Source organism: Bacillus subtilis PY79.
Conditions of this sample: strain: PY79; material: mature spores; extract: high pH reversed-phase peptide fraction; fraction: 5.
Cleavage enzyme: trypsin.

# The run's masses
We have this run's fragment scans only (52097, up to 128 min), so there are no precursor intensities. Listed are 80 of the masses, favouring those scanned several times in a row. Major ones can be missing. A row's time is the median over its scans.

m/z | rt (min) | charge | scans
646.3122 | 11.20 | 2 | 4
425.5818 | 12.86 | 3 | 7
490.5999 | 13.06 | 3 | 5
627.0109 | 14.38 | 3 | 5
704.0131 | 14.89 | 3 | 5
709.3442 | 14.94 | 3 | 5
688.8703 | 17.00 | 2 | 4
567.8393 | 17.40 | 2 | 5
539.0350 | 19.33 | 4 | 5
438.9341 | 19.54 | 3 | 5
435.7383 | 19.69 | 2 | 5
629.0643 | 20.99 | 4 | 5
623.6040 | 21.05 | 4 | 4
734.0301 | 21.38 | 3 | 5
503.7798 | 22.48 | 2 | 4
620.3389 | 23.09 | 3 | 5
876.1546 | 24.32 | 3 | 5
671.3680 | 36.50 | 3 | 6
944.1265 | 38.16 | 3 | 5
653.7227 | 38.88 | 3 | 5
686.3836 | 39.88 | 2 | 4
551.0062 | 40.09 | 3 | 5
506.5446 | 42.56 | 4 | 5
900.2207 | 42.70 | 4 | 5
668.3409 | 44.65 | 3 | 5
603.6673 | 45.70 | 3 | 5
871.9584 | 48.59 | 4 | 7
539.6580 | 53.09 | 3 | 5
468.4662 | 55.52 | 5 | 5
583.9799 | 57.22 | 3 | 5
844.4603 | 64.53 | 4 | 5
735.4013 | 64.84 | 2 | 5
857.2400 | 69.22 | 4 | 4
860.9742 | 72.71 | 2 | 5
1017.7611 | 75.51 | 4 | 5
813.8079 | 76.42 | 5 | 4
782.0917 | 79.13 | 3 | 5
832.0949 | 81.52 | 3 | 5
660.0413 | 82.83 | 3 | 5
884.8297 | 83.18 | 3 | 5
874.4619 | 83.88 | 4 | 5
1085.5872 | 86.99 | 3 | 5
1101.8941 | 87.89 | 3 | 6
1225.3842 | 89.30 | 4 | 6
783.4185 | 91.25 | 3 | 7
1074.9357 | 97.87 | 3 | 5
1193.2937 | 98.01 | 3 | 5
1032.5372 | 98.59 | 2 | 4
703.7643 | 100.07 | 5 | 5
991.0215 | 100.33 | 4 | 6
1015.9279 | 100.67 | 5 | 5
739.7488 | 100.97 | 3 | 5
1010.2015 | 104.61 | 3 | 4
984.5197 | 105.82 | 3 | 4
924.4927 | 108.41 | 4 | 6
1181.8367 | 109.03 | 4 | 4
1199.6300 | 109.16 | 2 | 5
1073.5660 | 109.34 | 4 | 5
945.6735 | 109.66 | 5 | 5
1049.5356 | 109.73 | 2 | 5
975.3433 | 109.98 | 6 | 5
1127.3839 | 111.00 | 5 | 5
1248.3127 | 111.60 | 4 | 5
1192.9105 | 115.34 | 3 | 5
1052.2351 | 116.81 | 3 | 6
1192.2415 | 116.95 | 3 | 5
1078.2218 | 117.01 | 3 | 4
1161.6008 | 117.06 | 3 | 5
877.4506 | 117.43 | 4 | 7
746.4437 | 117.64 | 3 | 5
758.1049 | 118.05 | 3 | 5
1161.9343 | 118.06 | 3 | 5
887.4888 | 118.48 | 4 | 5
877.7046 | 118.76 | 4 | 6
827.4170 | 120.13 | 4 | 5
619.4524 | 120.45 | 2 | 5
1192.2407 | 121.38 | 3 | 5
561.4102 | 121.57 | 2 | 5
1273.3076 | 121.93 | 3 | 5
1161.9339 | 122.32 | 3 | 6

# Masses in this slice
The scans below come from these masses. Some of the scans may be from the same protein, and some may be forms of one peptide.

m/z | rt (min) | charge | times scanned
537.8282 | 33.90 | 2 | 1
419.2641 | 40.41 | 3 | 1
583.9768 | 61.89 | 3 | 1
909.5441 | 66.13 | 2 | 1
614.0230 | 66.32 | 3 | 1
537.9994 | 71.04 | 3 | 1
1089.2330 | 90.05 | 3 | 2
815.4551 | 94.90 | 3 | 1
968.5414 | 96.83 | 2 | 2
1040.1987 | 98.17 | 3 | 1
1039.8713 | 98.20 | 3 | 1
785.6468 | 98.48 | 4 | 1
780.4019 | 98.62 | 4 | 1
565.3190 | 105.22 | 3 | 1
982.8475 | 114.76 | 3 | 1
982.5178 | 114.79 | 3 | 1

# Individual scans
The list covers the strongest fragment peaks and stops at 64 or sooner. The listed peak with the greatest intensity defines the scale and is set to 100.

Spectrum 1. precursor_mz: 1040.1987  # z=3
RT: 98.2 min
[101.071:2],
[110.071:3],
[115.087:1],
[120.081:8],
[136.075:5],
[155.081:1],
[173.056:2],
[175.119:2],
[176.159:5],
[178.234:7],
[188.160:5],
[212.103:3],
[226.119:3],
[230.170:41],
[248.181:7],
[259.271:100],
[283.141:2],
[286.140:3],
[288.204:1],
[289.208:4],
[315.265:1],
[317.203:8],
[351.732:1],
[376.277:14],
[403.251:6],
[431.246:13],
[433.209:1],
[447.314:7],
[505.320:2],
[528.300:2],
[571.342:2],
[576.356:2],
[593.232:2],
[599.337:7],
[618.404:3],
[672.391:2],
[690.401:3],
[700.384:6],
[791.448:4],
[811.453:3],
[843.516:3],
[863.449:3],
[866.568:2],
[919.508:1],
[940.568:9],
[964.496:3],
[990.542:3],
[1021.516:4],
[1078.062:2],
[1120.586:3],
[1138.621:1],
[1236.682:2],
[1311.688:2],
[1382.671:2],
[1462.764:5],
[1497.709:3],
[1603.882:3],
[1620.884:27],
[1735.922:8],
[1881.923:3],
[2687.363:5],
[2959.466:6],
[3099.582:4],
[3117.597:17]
Peptide call: (+229.16)-SNPATYTGVFDDIRDVFAQTNEAK(+229.16) via the M+1 peak
Conf.: 90%
Matched peaks: 101.071: Q immonium; 120.081: F immonium; 136.075: Y immonium; 230.170: intact tag; 283.141: internal NPA; 289.208: a_1; 317.203: b_1; 376.277: y_1; 403.251: a_2; 431.246: b_2; 433.209: internal PATY; 447.314: y_2; 528.300: b_3; 571.342: a_4; 576.356: y_3; 599.337: b_4; 672.391: y_4-H2O; 690.401: y_4; 700.384: b_5; 791.448: y_5; 863.449: b_6; 919.508: y_6; 964.496: b_7; 990.542: y_7; 1021.516: b_8; 1120.586: b_9; 1236.682: y_9; 1382.671: b_11; 1497.709: b_12; 1603.882: y_12-NH3; 1620.884: y_12; 1735.922: y_13; 1881.923: b_15; 2687.363: y_22; 3117.597: precursor

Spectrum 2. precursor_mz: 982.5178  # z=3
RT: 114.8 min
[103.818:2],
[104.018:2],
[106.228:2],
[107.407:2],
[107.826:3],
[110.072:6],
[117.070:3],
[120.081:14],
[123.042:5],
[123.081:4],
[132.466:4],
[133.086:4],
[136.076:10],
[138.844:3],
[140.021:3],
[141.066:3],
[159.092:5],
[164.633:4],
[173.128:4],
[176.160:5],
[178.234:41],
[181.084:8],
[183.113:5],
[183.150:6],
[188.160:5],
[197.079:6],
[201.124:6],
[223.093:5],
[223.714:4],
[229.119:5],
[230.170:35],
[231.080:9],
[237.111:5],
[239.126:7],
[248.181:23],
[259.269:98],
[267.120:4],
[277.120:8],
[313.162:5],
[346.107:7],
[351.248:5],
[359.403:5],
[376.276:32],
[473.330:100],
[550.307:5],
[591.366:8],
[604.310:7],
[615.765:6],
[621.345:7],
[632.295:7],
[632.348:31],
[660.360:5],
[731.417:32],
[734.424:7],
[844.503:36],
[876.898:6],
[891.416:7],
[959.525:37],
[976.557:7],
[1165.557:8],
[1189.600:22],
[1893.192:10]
Peptide call: (+229.16)-SISDVLDM(+15.99)TVEDALSFFENIPK(+229.16) via the M+1 peak
Conf.: 90%
Matched peaks: 120.081: F immonium; 173.128: internal IS-CO; 183.113: internal IS-H2O; 201.124: internal IS; 229.119: internal LD; 230.170: intact tag; 277.120: internal FE; 376.276: y_1; 473.330: y_2; 632.348: b_4; 731.417: b_5; 844.503: b_6; 959.525: b_7; 976.557: y_6; 1189.600: b_9-H2O

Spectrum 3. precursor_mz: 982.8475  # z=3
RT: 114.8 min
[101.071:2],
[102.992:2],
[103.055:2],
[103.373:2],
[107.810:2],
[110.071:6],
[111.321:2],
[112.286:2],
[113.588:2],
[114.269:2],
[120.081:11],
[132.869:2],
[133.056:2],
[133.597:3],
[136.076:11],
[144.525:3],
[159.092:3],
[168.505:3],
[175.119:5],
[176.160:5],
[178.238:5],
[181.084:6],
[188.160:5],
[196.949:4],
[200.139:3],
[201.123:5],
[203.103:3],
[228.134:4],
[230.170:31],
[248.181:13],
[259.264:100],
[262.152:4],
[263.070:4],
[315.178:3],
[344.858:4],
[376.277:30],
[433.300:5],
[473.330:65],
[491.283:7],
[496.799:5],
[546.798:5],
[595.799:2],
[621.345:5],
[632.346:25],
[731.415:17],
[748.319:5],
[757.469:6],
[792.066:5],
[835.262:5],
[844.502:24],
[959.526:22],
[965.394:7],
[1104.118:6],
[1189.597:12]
Peptide call: (+229.16)-SISDVLDM(+15.99)TVEDALSFFENIPK(+229.16) via the M+2 peak
Conf.: 85%
Matched peaks: 120.081: F immonium; 230.170: intact tag; 376.277: y_1; 473.330: y_2; 632.346: b_4; 731.415: b_5; 844.502: b_6; 959.526: b_7; 1189.597: b_9-H2O

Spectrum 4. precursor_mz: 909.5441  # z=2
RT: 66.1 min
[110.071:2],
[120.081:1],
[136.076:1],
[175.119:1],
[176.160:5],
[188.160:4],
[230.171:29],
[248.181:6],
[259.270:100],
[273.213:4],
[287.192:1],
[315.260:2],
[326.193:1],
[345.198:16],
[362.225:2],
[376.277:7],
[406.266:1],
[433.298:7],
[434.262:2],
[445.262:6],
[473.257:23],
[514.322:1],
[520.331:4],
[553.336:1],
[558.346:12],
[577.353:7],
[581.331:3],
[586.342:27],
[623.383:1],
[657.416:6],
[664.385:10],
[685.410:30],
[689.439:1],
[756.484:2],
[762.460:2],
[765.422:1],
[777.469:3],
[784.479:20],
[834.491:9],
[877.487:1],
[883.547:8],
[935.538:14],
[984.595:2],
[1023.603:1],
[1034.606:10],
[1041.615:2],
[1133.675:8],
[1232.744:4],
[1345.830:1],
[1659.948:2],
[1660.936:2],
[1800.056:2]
Peptide call: (+229.16)-DQLVVVTGLSGSGK(+229.16)
Conf.: 99%
Matched peaks: 230.171: intact tag; 345.198: b_1; 376.277: y_1; 433.298: y_2; 445.262: a_2; 473.257: b_2; 520.331: y_3; 558.346: a_3; 577.353: y_4; 586.342: b_3; 657.416: a_4; 664.385: y_5; 685.410: b_4; 756.484: a_5; 777.469: y_6; 784.479: b_5; 834.491: y_7; 883.547: b_6; 935.538: y_8; 984.595: b_7; 1023.603: b_8-H2O; 1034.606: y_9; 1041.615: b_8; 1133.675: y_10; 1232.744: y_11; 1345.830: y_12

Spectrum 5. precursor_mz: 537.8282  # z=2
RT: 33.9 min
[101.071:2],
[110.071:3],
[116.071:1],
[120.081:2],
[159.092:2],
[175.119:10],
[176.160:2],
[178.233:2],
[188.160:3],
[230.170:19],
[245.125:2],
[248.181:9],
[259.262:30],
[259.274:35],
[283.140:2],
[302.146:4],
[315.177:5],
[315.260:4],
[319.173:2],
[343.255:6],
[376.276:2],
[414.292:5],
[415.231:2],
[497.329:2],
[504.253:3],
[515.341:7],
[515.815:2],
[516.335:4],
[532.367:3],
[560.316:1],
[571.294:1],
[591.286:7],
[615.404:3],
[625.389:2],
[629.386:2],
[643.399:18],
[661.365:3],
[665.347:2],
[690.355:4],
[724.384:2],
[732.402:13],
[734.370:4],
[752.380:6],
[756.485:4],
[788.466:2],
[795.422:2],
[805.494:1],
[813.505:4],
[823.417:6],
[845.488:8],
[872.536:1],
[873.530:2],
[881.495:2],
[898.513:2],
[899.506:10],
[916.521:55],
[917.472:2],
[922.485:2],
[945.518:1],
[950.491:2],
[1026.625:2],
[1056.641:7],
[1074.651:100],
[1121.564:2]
Peptide call: (+229.16)-LATQIGSR
Conf.: 99%
Matched peaks: 101.071: Q immonium; 175.119: y_1; 230.170: intact tag; 245.125: y_2-NH3; 302.146: y_3-NH3; 315.260: a_1; 319.173: y_3; 343.255: b_1; 414.292: b_2; 415.231: y_4-NH3; 497.329: b_3-H2O; 515.341: b_3; 560.316: y_5; 615.404: a_4; 625.389: b_4-H2O; 643.399: b_4; 661.365: y_6; 732.402: y_7; 756.485: b_5; 813.505: b_6; 1074.651: precursor

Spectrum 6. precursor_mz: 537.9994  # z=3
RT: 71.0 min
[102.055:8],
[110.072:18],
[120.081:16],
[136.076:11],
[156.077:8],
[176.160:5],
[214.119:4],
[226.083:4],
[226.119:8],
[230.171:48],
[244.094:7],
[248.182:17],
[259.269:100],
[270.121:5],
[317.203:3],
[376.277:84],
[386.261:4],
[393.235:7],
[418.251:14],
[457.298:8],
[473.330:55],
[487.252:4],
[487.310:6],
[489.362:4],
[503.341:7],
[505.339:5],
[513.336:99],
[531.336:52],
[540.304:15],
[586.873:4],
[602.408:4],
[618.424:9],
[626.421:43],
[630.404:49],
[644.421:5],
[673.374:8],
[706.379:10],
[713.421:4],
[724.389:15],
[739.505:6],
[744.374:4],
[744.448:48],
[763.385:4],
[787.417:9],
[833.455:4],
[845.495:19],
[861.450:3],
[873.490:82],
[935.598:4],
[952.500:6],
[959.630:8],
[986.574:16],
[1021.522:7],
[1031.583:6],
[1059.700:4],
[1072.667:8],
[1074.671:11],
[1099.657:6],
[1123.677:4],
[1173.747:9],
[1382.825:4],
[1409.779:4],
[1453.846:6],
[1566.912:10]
Peptide call: (+229.16)-STLVNEILHK(+229.16)
Conf.: 99%
Matched peaks: 102.055: E immonium; 110.072: H immonium; 214.119: internal VN; 226.083: internal NE-H2O; 230.171: intact tag; 244.094: internal NE; 317.203: b_1; 376.277: y_1; 418.251: b_2; 503.341: a_3; 513.336: y_2; 531.336: b_3; 602.408: a_4; 626.421: y_3; 630.404: b_4; 739.505: y_4; 744.448: b_5; 845.495: a_6; 873.490: b_6; 986.574: b_7; 1099.657: b_8

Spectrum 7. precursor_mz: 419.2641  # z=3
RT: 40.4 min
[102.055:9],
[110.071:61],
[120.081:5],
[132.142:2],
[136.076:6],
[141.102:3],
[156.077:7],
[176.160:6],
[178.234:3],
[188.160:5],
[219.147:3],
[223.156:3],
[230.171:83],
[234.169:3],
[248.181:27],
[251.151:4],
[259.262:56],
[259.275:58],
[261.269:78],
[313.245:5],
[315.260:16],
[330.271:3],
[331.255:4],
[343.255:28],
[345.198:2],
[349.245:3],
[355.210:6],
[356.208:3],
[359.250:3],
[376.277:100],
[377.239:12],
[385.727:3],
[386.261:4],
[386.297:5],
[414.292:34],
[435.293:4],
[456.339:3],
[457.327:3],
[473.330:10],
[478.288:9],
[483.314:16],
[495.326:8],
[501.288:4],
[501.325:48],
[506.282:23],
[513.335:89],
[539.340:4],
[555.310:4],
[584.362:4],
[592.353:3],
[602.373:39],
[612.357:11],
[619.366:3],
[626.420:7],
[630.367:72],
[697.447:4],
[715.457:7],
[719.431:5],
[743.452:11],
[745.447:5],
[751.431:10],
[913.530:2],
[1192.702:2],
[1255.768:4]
Peptide call: (+229.16)-LASELHK(+229.16)
Conf.: 95%
Matched peaks: 102.055: E immonium; 110.071: H immonium; 223.156: internal LH-CO; 230.171: intact tag; 251.151: internal LH; 315.260: a_1; 343.255: b_1; 359.250: y_1-NH3; 376.277: y_1; 386.297: a_2; 414.292: b_2; 473.330: a_3; 483.314: b_3-H2O; 495.326: y_2-H2O; 501.325: b_3; 513.335: y_2; 602.373: a_4; 612.357: b_4-H2O; 626.420: y_3; 630.367: b_4; 715.457: a_5; 743.452: b_5; 913.530: y_6

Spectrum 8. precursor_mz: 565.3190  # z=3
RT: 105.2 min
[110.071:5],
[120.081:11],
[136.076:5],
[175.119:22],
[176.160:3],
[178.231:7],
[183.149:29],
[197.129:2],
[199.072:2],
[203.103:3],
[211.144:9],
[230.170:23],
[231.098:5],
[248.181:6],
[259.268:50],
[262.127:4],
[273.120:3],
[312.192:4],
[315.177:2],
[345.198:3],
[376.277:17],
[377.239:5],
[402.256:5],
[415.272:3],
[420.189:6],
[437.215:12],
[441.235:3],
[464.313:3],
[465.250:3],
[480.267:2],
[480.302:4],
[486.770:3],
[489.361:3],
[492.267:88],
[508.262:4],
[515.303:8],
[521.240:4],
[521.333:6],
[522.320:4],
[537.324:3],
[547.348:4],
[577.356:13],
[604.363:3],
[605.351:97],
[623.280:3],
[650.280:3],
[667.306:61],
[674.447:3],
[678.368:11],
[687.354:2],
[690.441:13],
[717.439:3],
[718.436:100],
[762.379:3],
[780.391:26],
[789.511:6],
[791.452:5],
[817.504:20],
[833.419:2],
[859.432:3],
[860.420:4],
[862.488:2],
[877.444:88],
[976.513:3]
Peptide call: (+229.16)-FDILVPITEFDR
Conf.: 99%
Matched peaks: 120.081: F immonium; 175.119: y_1; 183.149: internal PI-CO; 197.129: internal VP; 203.103: internal TE-CO; 211.144: internal PI; 230.170: intact tag; 231.098: internal TE; 273.120: y_2-NH3; 312.192: internal PIT; 377.239: b_1; 420.189: y_3-NH3; 437.215: y_3; 441.235: internal PITE; 492.267: b_2; 577.356: a_3; 605.351: b_3; 650.280: y_5-NH3; 667.306: y_5; 690.441: a_4; 718.436: b_4; 762.379: y_6-H2O; 780.391: y_6; 789.511: a_5; 817.504: b_5; 859.432: y_7-H2O; 860.420: y_7-NH3; 877.444: y_7; 976.513: y_8

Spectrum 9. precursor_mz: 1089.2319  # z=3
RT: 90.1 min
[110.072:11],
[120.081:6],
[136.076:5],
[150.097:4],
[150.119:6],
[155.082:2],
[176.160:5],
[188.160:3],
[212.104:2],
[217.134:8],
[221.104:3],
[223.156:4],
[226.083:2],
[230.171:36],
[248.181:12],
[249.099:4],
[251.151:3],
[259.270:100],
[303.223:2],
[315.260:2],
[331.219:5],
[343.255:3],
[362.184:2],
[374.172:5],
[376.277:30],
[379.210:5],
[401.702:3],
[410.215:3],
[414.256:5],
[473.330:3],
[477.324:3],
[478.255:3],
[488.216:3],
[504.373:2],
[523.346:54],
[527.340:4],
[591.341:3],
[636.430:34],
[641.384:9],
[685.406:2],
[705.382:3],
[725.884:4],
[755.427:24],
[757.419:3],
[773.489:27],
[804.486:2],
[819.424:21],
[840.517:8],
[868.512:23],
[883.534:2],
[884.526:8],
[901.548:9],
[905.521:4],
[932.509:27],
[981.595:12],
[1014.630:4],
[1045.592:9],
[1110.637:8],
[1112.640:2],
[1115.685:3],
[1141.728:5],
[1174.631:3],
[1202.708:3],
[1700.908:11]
Peptide call: unknown
Several fragments fit a peptide of similar m/z: (+229.16)-TM(+15.99)LNNIIENNDGPFENSTIQHIFK(+229.16), charge 3, m/z 1088.57; its peaks: 376.277: y_1; 478.255: b_2; 523.346: y_2; 591.341: b_3; 636.430: y_3; 705.382: b_4; 773.489: y_4; 819.424: b_5; 901.548: y_5; 932.509: b_6; 1014.630: y_6; 1045.592: b_7; 1174.631: b_8; 1202.708: y_8

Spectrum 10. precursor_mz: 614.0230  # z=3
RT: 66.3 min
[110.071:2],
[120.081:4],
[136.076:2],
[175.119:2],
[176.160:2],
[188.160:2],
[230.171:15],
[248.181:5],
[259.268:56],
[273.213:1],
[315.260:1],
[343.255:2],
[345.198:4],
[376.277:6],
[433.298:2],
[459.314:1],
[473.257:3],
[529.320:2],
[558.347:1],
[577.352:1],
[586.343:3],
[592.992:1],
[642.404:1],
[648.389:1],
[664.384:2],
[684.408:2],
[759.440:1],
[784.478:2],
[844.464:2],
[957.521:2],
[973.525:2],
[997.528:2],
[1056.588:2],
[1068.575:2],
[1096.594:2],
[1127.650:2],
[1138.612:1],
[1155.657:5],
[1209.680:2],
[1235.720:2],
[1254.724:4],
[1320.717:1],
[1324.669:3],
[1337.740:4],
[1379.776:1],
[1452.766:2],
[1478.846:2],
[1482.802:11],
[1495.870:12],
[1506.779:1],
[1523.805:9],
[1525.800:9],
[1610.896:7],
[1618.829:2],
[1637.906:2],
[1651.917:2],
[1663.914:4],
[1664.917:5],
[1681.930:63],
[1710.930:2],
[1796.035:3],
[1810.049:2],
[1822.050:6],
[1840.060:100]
Peptide call: no reliable match

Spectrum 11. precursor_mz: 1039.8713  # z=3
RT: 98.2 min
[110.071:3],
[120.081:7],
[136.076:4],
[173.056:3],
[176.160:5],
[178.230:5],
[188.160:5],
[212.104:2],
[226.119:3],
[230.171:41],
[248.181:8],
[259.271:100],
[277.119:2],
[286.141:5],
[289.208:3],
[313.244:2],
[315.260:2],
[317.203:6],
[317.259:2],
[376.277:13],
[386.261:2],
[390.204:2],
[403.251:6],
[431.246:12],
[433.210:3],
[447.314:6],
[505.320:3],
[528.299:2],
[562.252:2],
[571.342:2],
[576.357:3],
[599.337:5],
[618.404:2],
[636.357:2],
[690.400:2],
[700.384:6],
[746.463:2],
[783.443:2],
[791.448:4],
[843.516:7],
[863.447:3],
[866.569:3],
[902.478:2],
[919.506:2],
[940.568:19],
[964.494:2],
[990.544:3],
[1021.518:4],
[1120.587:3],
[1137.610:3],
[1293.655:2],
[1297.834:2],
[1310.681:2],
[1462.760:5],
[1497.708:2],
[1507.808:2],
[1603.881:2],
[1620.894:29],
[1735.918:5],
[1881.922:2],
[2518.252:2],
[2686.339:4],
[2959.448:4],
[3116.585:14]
Peptide call: (+229.16)-SNPATYTGVFDDIRDVFAQTNEAK(+229.16)
Conf.: 99%
Matched peaks: 120.081: F immonium; 136.076: Y immonium; 230.171: intact tag; 289.208: a_1; 317.203: b_1; 376.277: y_1; 403.251: a_2; 431.246: b_2; 433.210: internal PATY; 447.314: y_2; 528.299: b_3; 571.342: a_4; 576.357: y_3; 599.337: b_4; 690.400: y_4; 700.384: b_5; 791.448: y_5; 863.447: b_6; 902.478: y_6-NH3; 919.506: y_6; 964.494: b_7; 990.544: y_7; 1021.518: b_8; 1120.587: b_9; 1137.610: y_8; 1497.708: b_12; 1507.808: y_11; 1603.881: y_12-NH3; 1620.894: y_12; 1735.918: y_13; 1881.922: b_15

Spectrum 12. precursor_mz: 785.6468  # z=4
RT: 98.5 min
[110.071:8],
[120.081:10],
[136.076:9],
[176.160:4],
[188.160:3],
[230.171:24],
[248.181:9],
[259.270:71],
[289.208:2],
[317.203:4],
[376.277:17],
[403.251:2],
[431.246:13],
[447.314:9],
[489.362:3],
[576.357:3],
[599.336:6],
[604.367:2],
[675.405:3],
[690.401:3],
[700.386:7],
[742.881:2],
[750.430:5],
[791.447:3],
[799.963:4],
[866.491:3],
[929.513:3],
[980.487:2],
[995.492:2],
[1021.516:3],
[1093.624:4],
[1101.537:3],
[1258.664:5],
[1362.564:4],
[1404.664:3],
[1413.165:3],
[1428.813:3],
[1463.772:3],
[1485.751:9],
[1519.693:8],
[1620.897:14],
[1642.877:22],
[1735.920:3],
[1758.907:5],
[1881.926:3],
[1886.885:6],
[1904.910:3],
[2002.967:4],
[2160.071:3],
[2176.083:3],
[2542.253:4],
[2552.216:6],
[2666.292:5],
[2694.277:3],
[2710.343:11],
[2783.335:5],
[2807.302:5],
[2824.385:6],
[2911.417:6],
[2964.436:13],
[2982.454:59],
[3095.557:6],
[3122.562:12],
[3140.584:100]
Compared with scan 11, the neutral mass is about 21.97 Da heavier. The peaks in common include scan 11's b_8, y_1, y_2, y_3, y_4, y_5, y_12 and y_13. Moved by the same mass: that scan's b_12 to 1519.693.
Peptide call: (+229.16)-SNPATYTGVFDDIRDVFAQTNEAK(+229.16) with a sodium ion in place of a proton (+21.982 Da); the site is not settled
Conf.: 90%
Matched peaks: 120.081: F immonium; 136.076: Y immonium; 230.171: intact tag; 289.208: a_1; 317.203: b_1; 376.277: y_1; 403.251: a_2; 431.246: b_2; 447.314: y_2; 576.357: y_3; 599.336: b_4; 690.401: y_4; 700.386: b_5; 791.447: y_5; 1021.516: b_8; 1404.664: b_11; 1519.693: b_12; 1620.897: y_12; 1735.920: y_13; 1886.885: b_15-NH3; 2002.967: b_16; 2176.083: y_17

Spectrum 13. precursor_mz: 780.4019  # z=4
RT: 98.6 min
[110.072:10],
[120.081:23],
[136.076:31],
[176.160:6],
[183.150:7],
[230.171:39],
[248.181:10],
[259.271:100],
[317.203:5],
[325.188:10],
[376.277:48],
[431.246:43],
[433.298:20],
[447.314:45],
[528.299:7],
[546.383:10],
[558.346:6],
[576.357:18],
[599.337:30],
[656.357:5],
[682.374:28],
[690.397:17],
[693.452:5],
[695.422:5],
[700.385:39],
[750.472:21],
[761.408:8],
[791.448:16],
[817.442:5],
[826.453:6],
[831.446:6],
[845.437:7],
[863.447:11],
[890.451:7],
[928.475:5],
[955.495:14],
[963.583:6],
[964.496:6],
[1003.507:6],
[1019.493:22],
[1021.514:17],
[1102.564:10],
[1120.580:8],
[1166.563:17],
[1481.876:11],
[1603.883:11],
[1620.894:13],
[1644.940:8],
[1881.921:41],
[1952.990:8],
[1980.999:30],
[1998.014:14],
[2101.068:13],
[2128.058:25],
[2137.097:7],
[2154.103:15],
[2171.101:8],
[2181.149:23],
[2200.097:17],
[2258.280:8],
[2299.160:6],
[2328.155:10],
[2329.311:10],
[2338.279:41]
Peptide call: (+229.16)-SNPATYTGVFDDIRDVFAQTNEAK(+229.16) via the M+1 peak
Conf.: 98%
Matched peaks: 120.081: F immonium; 136.076: Y immonium; 230.171: intact tag; 317.203: b_1; 376.277: y_1; 431.246: b_2; 447.314: y_2; 528.299: b_3; 558.346: y_3-H2O; 576.357: y_3; 599.337: b_4; 682.374: b_5-H2O; 690.397: y_4; 700.385: b_5; 791.448: y_5; 845.437: b_6-H2O; 863.447: b_6; 964.496: b_7; 1003.507: b_8-H2O; 1021.514: b_8; 1120.580: b_9; 1620.894: y_12; 1881.921: b_15; 1952.990: a_16; 1980.999: b_16; 1998.014: y_15; 2128.058: b_17; 2137.097: y_17-NH3; 2154.103: y_17

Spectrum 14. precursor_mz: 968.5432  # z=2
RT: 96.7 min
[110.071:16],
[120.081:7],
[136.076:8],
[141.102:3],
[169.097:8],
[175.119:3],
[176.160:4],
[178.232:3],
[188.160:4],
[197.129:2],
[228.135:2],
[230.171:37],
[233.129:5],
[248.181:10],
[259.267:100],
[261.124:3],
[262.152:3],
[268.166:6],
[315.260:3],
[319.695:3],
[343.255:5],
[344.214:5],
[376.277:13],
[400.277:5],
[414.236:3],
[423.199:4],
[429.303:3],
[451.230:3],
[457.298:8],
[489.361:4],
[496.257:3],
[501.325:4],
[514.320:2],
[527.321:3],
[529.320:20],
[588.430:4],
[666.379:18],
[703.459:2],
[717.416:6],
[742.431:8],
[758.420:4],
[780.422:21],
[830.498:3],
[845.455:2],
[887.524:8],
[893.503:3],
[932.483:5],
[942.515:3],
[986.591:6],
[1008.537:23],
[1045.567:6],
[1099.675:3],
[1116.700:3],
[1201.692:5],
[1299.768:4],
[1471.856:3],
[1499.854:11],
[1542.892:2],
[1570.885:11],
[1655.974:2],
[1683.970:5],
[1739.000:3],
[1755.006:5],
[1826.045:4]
Peptide call: no confident match

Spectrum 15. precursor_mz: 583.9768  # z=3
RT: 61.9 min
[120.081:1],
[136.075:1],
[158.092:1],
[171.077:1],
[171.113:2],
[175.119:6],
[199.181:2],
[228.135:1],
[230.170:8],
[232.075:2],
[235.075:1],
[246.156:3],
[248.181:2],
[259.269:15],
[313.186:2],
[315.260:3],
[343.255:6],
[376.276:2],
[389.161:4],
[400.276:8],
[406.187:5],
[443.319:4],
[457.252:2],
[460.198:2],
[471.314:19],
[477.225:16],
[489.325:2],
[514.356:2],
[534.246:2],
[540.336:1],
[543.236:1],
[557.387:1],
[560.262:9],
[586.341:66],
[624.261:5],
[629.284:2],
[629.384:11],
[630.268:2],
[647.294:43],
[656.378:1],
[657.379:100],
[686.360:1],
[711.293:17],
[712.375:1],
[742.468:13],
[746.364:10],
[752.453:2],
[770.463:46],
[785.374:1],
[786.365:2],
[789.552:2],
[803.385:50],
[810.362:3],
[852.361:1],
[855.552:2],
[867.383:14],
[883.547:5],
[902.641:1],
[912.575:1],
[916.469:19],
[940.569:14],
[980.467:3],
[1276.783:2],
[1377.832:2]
Peptide call: unassigned

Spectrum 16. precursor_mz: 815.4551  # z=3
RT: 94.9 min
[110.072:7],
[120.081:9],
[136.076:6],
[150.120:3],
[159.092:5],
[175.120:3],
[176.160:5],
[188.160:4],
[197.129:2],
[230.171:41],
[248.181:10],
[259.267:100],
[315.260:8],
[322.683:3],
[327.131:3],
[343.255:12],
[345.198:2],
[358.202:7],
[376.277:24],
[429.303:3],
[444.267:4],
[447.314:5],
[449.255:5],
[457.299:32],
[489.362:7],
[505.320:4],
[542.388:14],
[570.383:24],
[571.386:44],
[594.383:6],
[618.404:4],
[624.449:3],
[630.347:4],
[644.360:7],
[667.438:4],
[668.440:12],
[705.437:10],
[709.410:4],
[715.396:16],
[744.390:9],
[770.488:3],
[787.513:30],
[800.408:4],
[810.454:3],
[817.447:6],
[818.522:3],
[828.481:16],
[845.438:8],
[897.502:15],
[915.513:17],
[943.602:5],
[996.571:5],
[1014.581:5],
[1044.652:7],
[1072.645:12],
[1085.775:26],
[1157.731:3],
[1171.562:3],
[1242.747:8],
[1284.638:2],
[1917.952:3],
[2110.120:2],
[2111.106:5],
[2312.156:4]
Peptide call: (+229.16)-DVWNTPNN(+0.98)IVNQLSELK(+229.16) via the M+1 peak
Conf.: 40%
Other contenders: (+229.16)-DVWNTPN(+0.98)NIVNQLSELK(+229.16) via the M+1 peak 35%; (+229.16)-DVWNTPNNIVNQLSELK(+229.16) via the M+2 peak 15%
Matched peaks, taking the likeliest candidate: 159.092: W immonium; 230.171: intact tag; 345.198: b_1; 376.277: y_1; 444.267: b_2; 489.362: y_2; 618.404: y_3; 630.347: b_3; 705.437: y_4; 744.390: b_4; 817.447: a_5; 818.522: y_5; 845.438: b_5; 1171.562: b_8; 1284.638: b_9

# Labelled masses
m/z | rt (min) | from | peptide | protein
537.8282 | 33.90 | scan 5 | (+229.16)-LATQIGSR | uvrA
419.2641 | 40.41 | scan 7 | (+229.16)-LASELHK(+229.16) | uvrA (or a close relative)
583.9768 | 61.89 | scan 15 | unknown | -
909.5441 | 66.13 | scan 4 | (+229.16)-DQLVVVTGLSGSGK(+229.16) | uvrA
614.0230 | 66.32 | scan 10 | unknown | -
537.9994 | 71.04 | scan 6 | (+229.16)-STLVNEILHK(+229.16) | uvrA
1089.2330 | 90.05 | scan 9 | unknown | -
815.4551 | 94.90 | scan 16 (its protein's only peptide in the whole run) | (+229.16)-DVWNTPNN(+0.98)IVNQLSELK(+229.16) via the M+1 peak (uncertain) | dltC (rests on one peptide)
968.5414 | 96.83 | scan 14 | unknown | -
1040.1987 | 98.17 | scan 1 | (+229.16)-SNPATYTGVFDDIRDVFAQTNEAK(+229.16) via the M+1 peak | uvrA
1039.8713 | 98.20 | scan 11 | (+229.16)-SNPATYTGVFDDIRDVFAQTNEAK(+229.16) | uvrA
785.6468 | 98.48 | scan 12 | (+229.16)-SNPATYTGVFDDIRDVFAQTNEAK(+229.16) and a sodium ion in place of a proton (+21.982 Da), position not fixed by the fragments | uvrA
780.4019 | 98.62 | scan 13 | (+229.16)-SNPATYTGVFDDIRDVFAQTNEAK(+229.16) via the M+1 peak | uvrA
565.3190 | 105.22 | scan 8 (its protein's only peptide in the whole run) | (+229.16)-FDILVPITEFDR | dltC (rests on one peptide)
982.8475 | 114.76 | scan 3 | (+229.16)-SISDVLDM(+15.99)TVEDALSFFENIPK(+229.16) via the M+2 peak | uvrA
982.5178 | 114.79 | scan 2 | (+229.16)-SISDVLDM(+15.99)TVEDALSFFENIPK(+229.16) via the M+1 peak | uvrA

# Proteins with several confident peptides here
- Scans 1, 2, 3, 4, 5, 6, 7, 11, 12 and 13: 6 peptides of UvrABC system protein A (uvrA, O34863). These scans cover residues 26-39, 497-504, 646-655, 697-720, 782-803 and 838-844 of its 957 residues. 1 of the peptides could also come from a close relative.
- Scans 8 and 16: 2 peptides of D-alanyl carrier protein (dltC, P39579). These scans cover residues 50-78 of its 78 residues.